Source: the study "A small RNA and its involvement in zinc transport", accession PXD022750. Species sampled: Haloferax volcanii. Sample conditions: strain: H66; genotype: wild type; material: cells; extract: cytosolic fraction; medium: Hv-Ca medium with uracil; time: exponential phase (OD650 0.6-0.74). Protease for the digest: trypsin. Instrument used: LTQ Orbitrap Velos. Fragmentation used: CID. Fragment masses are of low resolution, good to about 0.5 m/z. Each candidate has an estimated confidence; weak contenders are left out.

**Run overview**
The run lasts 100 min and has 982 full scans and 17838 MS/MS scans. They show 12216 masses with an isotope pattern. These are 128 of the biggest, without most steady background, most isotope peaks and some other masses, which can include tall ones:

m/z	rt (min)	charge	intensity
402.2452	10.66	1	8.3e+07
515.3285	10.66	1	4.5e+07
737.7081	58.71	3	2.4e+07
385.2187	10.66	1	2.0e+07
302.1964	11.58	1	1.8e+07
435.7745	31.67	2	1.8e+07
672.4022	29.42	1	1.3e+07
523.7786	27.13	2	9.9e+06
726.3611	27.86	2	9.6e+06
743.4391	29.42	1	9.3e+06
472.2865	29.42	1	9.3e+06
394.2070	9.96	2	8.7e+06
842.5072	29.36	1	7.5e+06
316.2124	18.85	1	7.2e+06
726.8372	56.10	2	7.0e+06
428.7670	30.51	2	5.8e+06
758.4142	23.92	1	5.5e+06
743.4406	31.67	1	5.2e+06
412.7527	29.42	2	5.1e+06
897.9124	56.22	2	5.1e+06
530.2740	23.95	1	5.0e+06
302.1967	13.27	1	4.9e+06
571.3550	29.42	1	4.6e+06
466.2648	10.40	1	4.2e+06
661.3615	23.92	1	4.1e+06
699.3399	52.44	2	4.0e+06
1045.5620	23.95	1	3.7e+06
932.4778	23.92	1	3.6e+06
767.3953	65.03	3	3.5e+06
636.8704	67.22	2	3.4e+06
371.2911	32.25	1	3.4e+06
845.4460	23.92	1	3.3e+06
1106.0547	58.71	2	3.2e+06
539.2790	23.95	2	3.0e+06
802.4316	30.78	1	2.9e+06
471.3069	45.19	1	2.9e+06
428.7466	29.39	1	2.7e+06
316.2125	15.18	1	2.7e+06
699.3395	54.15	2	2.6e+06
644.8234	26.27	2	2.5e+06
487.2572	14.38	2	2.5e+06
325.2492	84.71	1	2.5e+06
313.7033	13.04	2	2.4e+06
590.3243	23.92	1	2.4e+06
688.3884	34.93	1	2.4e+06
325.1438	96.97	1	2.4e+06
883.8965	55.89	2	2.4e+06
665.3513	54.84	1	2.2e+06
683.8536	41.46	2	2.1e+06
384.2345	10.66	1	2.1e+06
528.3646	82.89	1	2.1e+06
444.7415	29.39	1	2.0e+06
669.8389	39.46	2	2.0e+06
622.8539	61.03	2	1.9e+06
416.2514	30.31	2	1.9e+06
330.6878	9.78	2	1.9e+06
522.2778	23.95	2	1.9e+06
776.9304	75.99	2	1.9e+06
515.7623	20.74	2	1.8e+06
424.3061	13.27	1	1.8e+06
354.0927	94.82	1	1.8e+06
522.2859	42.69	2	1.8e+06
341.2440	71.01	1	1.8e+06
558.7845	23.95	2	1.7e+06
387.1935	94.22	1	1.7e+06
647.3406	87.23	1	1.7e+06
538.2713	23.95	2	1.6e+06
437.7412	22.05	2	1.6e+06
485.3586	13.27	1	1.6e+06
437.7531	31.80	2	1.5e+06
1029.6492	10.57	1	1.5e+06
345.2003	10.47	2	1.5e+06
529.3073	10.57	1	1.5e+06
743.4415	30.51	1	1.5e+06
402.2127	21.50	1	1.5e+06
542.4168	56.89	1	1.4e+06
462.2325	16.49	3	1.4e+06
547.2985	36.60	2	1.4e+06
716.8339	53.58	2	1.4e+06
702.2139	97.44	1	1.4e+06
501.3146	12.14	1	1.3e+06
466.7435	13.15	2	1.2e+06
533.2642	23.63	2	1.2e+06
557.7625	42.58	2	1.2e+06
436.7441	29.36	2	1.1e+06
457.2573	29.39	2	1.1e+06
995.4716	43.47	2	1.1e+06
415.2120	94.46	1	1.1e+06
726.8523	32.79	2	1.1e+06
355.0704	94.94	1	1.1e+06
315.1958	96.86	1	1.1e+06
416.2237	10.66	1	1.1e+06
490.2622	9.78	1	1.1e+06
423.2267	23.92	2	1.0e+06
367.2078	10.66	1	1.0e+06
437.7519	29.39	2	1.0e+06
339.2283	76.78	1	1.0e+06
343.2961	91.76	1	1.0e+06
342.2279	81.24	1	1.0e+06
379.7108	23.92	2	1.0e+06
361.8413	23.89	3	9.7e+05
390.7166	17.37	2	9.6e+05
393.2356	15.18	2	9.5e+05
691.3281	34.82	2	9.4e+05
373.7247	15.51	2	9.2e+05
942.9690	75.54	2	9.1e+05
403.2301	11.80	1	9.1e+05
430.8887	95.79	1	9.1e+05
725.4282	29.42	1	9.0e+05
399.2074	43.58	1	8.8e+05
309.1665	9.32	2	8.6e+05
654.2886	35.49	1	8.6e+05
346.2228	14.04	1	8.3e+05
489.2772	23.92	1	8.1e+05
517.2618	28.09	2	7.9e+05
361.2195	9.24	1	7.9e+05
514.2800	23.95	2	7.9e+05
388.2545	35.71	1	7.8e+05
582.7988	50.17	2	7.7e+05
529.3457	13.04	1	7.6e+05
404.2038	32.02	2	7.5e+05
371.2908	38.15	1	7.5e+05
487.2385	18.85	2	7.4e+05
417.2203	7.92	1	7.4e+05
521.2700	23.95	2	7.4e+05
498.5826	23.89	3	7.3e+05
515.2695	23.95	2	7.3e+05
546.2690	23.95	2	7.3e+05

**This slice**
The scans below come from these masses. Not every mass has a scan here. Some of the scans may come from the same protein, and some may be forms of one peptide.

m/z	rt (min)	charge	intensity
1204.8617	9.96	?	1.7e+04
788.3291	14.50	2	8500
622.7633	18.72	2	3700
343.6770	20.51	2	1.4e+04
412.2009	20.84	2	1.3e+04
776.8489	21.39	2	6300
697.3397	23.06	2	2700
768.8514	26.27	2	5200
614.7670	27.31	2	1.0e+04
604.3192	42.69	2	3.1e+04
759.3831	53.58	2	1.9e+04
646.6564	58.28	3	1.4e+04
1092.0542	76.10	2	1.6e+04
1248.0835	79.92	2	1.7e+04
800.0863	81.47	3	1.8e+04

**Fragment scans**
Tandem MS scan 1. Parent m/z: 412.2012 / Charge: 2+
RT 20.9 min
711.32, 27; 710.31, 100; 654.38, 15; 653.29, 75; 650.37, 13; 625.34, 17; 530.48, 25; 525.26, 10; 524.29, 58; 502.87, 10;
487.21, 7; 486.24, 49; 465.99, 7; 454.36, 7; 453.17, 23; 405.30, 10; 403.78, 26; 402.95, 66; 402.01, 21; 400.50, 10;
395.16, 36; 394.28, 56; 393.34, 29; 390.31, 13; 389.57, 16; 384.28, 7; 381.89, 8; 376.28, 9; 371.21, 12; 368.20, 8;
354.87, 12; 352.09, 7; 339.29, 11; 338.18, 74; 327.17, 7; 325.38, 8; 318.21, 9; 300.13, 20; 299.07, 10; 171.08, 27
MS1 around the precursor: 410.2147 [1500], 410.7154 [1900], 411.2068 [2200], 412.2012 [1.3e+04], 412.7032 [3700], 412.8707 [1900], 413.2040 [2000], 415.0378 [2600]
Likeliest peptide: IGEADYR
Estimated probability: 99%
Peak annotations:
y6 710.31
y5 653.29
y2 338.18
prec-H2O^2+ 402.95
y4 524.29
b5 486.24
y6 isotope 711.32
b2 171.08
y3 453.17
b3 300.13
y5 isotope 654.38
b4 371.21
y4 isotope 525.26
b5 isotope 487.21
y5^2+ 327.17
y3 isotope 454.36

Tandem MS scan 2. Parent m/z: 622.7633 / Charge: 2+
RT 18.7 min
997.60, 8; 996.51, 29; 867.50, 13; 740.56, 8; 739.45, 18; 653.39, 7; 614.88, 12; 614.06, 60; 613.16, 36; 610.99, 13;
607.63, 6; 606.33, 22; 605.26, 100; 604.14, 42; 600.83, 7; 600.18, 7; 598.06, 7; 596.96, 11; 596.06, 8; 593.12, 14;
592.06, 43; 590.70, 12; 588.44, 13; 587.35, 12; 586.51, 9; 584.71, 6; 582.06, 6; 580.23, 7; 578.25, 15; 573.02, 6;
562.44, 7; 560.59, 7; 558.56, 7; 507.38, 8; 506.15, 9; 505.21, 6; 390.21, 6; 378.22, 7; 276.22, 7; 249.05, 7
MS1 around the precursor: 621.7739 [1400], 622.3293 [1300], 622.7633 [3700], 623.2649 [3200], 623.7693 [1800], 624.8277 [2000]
Likeliest peptide: TM[+15.9949]EQFSDNTR
Estimated probability: 99%
Peak annotations:
prec-H2O^2+ 614.06
y8 996.51
y6 739.45
y7 867.50
b4 506.15
y6 isotope 740.56
y8 isotope 997.60
b3 378.22
y2 276.22
b2 249.05
b5 653.39
y3 390.21
y4 505.21

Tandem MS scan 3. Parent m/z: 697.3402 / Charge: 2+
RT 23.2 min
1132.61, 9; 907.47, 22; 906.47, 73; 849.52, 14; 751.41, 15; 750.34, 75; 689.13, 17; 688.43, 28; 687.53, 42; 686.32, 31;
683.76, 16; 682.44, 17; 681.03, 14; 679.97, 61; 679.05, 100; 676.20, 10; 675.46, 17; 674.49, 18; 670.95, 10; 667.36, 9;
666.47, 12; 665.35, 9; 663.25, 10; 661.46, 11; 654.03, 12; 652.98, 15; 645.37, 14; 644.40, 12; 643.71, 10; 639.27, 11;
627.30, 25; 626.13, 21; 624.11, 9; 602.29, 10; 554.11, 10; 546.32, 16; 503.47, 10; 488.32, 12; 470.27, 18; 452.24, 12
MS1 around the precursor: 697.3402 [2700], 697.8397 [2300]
Likeliest peptide: GTETVGVGM[+15.9949]GQVSR
Estimated probability: 99%
Peak annotations:
y7 750.34
y9 906.47
y9 isotope 907.47
b5-H2O 470.27
y5 546.32
y7 isotope 751.41
y8 849.52
b5 488.32
b7 644.40
y11^2+ 554.11
y10^2+ 503.47
b12 1132.61

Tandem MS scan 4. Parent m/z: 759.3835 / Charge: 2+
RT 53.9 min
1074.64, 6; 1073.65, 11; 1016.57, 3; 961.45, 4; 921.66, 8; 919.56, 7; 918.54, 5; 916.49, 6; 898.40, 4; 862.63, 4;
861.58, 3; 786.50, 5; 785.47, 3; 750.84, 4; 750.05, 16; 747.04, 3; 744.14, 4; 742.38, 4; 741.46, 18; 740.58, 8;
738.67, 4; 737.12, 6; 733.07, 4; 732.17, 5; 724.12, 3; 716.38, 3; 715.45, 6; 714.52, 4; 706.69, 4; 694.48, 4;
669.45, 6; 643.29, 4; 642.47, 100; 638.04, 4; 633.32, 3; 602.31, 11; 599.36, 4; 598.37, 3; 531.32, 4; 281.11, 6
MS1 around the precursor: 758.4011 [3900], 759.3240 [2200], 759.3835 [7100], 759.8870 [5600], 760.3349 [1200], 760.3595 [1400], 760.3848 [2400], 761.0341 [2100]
Likeliest peptide: FSPLGDDAIAEQVR
Estimated probability: 99%
Peak annotations:
y12^2+ 642.47
prec-H2O^2+ 750.05
y5 602.31
y10 1073.65
y6 715.45
b9 916.49
y10 isotope 1074.64
y7 786.50
b9-H2O 898.40
b6-H2O 599.36
y4 531.32
y6 isotope 716.38
b8-H2O 785.47
y9 1016.57

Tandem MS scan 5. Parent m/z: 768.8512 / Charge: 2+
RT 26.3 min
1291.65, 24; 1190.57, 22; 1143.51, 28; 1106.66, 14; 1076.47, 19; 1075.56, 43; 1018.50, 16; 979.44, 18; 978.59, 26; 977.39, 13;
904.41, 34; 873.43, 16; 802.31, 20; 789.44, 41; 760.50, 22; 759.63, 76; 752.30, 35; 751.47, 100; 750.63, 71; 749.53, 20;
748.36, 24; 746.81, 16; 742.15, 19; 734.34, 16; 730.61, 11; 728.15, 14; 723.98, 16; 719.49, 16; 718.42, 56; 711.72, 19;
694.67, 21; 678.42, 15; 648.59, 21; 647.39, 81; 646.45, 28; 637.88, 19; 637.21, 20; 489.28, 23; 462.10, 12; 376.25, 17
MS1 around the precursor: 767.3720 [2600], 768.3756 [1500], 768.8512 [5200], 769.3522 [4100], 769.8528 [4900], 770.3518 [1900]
Likeliest peptide: MNTDGNDAAGTIGATK
Estimated probability: 99%
Peak annotations:
y7 647.39
prec-H2O^2+ 759.63
y8 718.42
y12 1075.56
y9 789.44
y10 904.41
y14^2+ 646.45
b12-H2O 1143.51
y14 1291.65
b7 748.36
y5 489.28
y13 1190.57
y7 isotope 648.59
b8-NH3 802.31
y12 isotope 1076.47
y4 376.25
y11 1018.50
y8 isotope 719.49
b4 462.10

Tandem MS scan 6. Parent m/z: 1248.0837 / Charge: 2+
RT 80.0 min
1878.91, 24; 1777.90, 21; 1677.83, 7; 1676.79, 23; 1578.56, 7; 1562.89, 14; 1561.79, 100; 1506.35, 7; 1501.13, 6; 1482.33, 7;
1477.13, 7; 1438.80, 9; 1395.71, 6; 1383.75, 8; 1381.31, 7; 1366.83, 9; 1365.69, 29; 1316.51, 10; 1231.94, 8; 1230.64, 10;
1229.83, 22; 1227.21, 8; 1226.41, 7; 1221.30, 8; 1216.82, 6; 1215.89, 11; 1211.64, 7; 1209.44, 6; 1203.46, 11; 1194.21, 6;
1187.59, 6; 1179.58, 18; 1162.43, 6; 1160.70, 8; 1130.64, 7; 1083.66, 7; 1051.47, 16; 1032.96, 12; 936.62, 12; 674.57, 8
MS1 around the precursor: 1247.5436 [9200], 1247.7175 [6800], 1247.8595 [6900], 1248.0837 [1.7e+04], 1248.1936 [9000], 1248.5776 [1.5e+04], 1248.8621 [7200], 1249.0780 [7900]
Likeliest peptide: DLTTWTTDPVDAQDFDDALSIR
Estimated probability: 99%
Peak annotations:
y14 1561.79
y12 1365.69
y17 1878.91
y15 1676.79
y16 1777.90
y10 1179.58
y9 1051.47
y14 isotope 1562.89
y18^2+ 1032.96
y8 936.62
b12 1316.51
y12 isotope 1366.83
y6 or y12-H2O^2+ 674.57
y19^2+ 1083.66
y15 isotope 1677.83
b10 1130.64
y10-NH3 1162.43

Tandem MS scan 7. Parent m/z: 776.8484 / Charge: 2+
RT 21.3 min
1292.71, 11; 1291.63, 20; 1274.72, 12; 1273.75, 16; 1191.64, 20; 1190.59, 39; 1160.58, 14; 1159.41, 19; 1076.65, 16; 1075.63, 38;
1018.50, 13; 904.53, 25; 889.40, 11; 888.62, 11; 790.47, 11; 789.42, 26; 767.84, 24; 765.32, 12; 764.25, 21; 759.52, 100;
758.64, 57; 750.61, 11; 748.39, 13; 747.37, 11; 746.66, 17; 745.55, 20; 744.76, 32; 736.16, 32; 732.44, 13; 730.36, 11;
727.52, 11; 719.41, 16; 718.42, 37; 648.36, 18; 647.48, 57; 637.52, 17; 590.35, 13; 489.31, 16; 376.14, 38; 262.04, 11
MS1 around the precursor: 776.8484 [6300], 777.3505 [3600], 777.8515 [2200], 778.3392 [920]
Against scan 5, this peptide measures about 15.99 Da heavier. Shared peaks include scan 5's y7, y8, y9, y10, y11, y12, y13 and y14. Shifted by that mass: scan 5's b7 to 764.25.
Likeliest peptide: M[+15.9949]NTDGNDAAGTIGATK
Estimated probability: 99%
Peak annotations:
y7 647.48
y13 1190.59
y12 1075.63
y4 376.14
y8 718.42
y9 789.42
y10 904.53
prec-H2O^2+ 767.84
b7 764.25
y13 isotope 1191.64
y14 1291.63
b12-H2O 1159.41
y7 isotope 648.36
y8 isotope 719.41
y12 isotope 1076.65
y5 489.31
b12-H2O isotope 1160.58
y6 590.35
y11 1018.50
b7 isotope 765.32
b7-NH3 747.37
y14 isotope 1292.71
y9 isotope 790.47
b2 262.04

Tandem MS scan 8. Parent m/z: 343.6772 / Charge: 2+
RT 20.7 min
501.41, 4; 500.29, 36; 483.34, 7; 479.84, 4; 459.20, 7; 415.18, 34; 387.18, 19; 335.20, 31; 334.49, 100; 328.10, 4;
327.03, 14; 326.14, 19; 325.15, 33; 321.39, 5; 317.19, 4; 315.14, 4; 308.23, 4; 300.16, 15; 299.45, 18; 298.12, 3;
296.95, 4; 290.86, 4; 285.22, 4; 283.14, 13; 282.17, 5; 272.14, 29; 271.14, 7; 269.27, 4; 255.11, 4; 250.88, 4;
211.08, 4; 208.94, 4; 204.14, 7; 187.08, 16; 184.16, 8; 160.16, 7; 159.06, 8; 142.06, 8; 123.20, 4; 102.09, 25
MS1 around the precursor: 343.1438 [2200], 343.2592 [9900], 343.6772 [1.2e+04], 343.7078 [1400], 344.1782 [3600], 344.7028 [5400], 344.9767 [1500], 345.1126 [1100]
Likeliest peptide: no peptide assigned

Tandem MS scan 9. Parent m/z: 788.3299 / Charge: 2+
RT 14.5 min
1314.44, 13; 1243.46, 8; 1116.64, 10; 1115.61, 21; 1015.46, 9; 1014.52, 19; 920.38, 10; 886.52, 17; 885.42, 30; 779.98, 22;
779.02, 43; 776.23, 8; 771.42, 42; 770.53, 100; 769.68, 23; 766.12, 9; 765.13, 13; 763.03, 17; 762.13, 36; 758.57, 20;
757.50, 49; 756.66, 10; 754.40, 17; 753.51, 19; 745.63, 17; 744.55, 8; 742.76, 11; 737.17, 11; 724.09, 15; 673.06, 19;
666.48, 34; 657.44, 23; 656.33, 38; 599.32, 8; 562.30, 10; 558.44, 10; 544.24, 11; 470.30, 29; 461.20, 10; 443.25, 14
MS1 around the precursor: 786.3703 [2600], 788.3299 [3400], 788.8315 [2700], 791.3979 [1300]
Likeliest peptide: [+42.0106]-SDSETEQTGEHASR
Estimated probability: 99%
Peak annotations:
y7 757.50
prec-H2O^2+ 779.02
y6 656.33
y12^2+ 666.48
y8 885.42
y4 470.30
y10 1115.61
y7 isotope 758.57
y9 1014.52
y8 isotope 886.52
y13^2+ 724.09
b4-H2O or y8^2+ 443.25
b12 1314.44
b5-H2O 544.24
y10 isotope 1116.64
b5 562.30
y10^2+ 558.44
b8 920.38
b4 461.20
y9 isotope 1015.46
y5 599.32
b11 1243.46

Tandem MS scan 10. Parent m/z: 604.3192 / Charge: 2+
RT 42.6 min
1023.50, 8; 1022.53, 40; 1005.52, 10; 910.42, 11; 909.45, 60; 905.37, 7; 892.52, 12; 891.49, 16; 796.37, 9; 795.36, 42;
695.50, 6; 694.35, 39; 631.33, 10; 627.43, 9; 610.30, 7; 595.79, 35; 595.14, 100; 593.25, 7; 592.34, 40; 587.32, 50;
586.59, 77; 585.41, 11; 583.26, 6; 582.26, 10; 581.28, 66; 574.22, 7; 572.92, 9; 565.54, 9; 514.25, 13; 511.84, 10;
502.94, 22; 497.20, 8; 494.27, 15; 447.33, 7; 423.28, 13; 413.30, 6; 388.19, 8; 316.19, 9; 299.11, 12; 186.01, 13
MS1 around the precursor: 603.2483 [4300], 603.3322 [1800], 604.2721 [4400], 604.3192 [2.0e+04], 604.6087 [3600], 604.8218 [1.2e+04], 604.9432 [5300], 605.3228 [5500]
Likeliest peptide: ANLNTISAFEK
Estimated probability: 99%
Peak annotations:
prec-H2O^2+ 595.14
y5 581.28
y8 909.45
y7 795.36
y9 1022.53
y6 694.35
y9-H2O^2+ 502.94
y8-H2O 891.49
y4 494.27
b5 514.25
y3 423.28
b2 186.01
b3 299.11
y8 isotope 910.42
y9^2+ 511.84
y9-NH3 1005.52
y5 isotope 582.26
y7 isotope 796.37
b6 627.43
b5-NH3 497.20
y9 isotope 1023.50
b6-NH3 610.30
y6 isotope 695.50
b4 413.30

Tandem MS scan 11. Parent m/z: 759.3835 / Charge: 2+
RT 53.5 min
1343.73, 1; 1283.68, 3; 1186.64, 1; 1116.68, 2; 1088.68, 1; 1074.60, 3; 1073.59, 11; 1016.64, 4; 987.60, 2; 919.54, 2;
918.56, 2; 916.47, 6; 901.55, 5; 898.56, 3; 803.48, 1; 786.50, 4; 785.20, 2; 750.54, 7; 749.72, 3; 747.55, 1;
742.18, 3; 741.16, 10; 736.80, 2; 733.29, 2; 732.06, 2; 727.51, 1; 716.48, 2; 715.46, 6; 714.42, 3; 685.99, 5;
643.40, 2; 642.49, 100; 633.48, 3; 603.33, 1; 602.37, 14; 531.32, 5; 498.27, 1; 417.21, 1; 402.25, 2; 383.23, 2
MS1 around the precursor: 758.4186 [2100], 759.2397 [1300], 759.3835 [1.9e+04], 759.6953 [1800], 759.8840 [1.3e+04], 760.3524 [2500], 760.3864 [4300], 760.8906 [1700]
The same precursor as scan 4 and at about the same time. The peaks in common include that scan's b9, y4, y5, y6, y7, y9, y10 and y12^2+.
Likeliest peptide: FSPLGDDAIAEQVR
Estimated probability: 99%
Peak annotations:
y12^2+ 642.49
y5 602.37
y10 1073.59
prec-H2O^2+ 750.54
y6 715.46
b9 916.47
y13^2+ 685.99
y4 531.32
y8 901.55
y9 1016.64
y7 786.50
y12-H2O^2+ 633.48
y10 isotope 1074.60
b7-H2O 714.42
b9-H2O 898.56
y12 1283.68
y3 402.25
b10 987.60
y6 isotope 716.48
y5 isotope 603.33
b8 803.48
b13 1343.73

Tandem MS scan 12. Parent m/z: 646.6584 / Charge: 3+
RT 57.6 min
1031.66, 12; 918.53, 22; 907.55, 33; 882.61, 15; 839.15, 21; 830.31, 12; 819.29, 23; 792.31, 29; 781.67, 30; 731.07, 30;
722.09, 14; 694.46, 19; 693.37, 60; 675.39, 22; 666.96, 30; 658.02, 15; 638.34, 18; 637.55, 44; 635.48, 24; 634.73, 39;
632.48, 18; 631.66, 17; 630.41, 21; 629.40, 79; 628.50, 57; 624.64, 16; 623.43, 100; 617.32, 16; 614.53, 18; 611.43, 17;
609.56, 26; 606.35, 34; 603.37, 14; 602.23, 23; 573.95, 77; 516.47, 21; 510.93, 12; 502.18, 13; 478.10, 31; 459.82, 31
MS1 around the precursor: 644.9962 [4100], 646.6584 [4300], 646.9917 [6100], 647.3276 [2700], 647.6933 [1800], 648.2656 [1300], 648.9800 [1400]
Likeliest peptide: VRDDGLYVLDVSQTDSR
Estimated probability: 99%
Peak annotations:
b11^2+ 623.43
b10^2+ 573.95
y6 693.37
y5 606.35
y8 907.55
y4 478.10
b8^2+ 459.82
b14^2+ 781.67
b12^2+ 666.96
b13^2+ 731.07
y7 792.31
b7 819.29
y6-H2O 675.39
b8 918.53
b15^2+ 839.15
b9^2+ 516.47
y6 isotope 694.46
b11-H2O^2+ 614.53
b12-H2O^2+ 658.02
b16^2+ 882.61
b13-H2O^2+ 722.09
y9^2+ 510.93
b9 1031.66

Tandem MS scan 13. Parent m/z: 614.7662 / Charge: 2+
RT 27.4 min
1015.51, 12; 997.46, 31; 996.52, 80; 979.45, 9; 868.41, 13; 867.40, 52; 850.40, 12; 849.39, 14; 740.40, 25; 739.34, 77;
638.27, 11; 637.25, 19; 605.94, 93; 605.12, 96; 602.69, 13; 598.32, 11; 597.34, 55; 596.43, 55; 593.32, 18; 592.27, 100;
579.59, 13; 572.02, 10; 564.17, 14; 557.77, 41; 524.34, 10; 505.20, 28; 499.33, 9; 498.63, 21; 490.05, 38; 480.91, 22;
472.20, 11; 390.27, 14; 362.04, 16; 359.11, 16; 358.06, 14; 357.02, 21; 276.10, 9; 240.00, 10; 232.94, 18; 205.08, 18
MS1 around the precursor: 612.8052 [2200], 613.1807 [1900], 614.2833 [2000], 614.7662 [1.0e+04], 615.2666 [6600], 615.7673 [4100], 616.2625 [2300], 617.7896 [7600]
Compared with scan 2, the neutral mass is about 15.99 Da lighter. Recurring here: that scan's y2, y3, y4, y6, y7 and y8. Moved by the same mass: that scan's b2 to 232.94, b3 to 362.04, b4 to 490.05, b5 to 637.25.
Likeliest peptide: TMEQFSDNTR
Estimated probability: 99%
Peak annotations:
y5 592.27
y8 996.52
y6 739.34
y7 867.40
b4 490.05
y8 isotope 997.46
y4 505.20
y6 isotope 740.40
y8^2+ 498.63
b5 637.25
a2 205.08
b2 232.94
y5 isotope 593.32
b3 362.04
y7-H2O 849.39
y9^2+ 564.17
y3 390.27
y7 isotope 868.41
b4-H2O 472.20
y2 276.10
y8-NH3 979.45

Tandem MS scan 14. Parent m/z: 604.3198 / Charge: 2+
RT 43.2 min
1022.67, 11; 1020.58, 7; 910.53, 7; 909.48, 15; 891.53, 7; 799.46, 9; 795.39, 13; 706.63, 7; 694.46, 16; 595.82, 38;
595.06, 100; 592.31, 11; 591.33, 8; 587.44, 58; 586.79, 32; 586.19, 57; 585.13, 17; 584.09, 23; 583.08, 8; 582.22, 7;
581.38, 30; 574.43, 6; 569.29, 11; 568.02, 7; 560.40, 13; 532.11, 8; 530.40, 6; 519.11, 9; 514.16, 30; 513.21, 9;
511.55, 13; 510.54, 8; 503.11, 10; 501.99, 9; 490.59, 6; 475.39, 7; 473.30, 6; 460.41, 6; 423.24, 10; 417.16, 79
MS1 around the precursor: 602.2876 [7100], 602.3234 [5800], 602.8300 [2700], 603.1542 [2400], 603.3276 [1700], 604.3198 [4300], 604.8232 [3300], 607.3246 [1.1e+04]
Same precursor as scan 10. The peaks in common include that scan's b5, y3, y5, y6, y7, y8 and y9.
Likeliest peptide: ANLNTISAFEK
Estimated probability: 99%
Peak annotations:
prec-H2O^2+ 595.06
y5 581.38
b5 514.16
y6 694.46
y8 909.48
y7 795.39
y9 1022.67
y3 423.24
y8-H2O 891.53
y5 isotope 582.22
y8 isotope 910.53

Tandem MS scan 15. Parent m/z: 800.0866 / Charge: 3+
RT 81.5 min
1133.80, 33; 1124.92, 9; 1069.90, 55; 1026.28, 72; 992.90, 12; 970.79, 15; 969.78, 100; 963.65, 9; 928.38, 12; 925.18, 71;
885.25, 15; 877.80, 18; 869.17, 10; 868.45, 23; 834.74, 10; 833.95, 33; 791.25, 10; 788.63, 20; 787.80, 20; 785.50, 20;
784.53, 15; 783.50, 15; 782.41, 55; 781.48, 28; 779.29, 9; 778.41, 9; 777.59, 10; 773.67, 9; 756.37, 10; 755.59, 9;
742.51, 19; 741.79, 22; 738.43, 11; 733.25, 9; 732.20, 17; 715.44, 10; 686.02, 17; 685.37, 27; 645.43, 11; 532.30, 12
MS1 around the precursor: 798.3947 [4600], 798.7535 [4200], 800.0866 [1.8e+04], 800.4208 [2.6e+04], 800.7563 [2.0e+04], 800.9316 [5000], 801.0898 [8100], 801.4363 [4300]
Likeliest peptide: ISEGANEQVQLEALLASLALSQN
Estimated probability: 60%
Peak annotations:
b19^2+ 969.78
b20^2+ 1026.28
b18-H2O^2+ 925.18
b21^2+ 1069.90
b16^2+ 833.95
b22^2+ 1133.80
b13^2+ 685.37
b17-H2O^2+ 868.45
b14^2+ 741.79
b17^2+ 877.80
y7 732.20
b9 928.38
y5 532.30
y6 645.43
y7 isotope 733.25

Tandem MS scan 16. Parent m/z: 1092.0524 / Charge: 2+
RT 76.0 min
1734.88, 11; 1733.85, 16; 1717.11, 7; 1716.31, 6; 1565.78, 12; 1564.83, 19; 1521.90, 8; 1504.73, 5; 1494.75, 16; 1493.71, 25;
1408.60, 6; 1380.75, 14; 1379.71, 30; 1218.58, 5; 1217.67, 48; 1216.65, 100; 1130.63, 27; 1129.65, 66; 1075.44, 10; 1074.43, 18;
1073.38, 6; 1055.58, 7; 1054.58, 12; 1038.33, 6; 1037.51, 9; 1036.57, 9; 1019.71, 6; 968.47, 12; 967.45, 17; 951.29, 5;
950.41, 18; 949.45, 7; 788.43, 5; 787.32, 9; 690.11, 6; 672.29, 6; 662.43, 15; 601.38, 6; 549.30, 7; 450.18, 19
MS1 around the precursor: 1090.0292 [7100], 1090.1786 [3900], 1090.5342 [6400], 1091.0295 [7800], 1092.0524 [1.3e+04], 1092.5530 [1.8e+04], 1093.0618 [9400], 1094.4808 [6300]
Likeliest peptide: TAADFLANYSPEQILVTSSR
Estimated probability: 90%
Peak annotations:
y11 1216.65
y10 1129.65
y11 isotope 1217.67
y12 1379.71
y10 isotope 1130.63
y13 1493.71
y4 450.18
y14 1564.83
b9-NH3 950.41
b9 967.45
y13 isotope 1494.75
b16 1733.85
y6 662.43
y12 isotope 1380.75
y14 isotope 1565.78
b10 1054.58
b9 isotope 968.47
b16 isotope 1734.88
b10-H2O 1036.57
b8-NH3 787.32
b14 1521.90
b10 isotope 1055.58
b9-H2O 949.45
y5 549.30
b7-H2O 672.29
b6-H2O 601.38
b13 1408.60
b14-NH3 1504.73
b8-NH3 isotope 788.43
b9-NH3 isotope 951.29

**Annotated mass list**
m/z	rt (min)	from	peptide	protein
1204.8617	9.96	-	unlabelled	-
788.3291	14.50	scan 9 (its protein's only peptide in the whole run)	[+42.0106]-SDSETEQTGEHASR	rps14 (rests on one peptide)
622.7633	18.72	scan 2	TM[+15.9949]EQFSDNTR	rfcS
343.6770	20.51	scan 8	unlabelled	-
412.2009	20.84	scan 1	IGEADYR	rfcS
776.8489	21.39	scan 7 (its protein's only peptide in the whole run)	M[+15.9949]NTDGNDAAGTIGATK	IclR family transcriptional regulator (A0A8T5D1V1) (rests on one peptide)
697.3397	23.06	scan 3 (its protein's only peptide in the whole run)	GTETVGVGM[+15.9949]GQVSR	purH (rests on one peptide)
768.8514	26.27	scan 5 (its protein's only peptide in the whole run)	MNTDGNDAAGTIGATK	IclR family transcriptional regulator (A0A8T5D1V1) (rests on one peptide)
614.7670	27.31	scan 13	TMEQFSDNTR	rfcS
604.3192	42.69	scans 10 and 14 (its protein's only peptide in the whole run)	ANLNTISAFEK	Sodium-dependent transporter (A0A8T5CIU6) (rests on one peptide)
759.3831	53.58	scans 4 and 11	FSPLGDDAIAEQVR	rfcS
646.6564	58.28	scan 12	VRDDGLYVLDVSQTDSR	rps2
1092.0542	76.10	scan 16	TAADFLANYSPEQILVTSSR	rps2
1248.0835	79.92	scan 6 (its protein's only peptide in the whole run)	DLTTWTTDPVDAQDFDDALSIR	RNB domain-containing ribonuclease (A0A558G808) (rests on one peptide)
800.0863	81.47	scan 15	ISEGANEQVQLEALLASLALSQN (uncertain)	rfcS, if the peptide is right

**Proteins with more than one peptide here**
- Scans 1, 2, 4, 11 and 13: 3 peptides of Replication factor C small subunit (rfcS, A0A558FSZ8). These scans cover residues 134-143, 167-180 and 298-304 of its 327 residues. Scan 15 may belong here too.
- Scans 12 and 16: 2 peptides of Small ribosomal subunit protein uS2 (rps2, A0A558FUA8). These scans cover residues 101-117 and 120-139 of its 260 residues.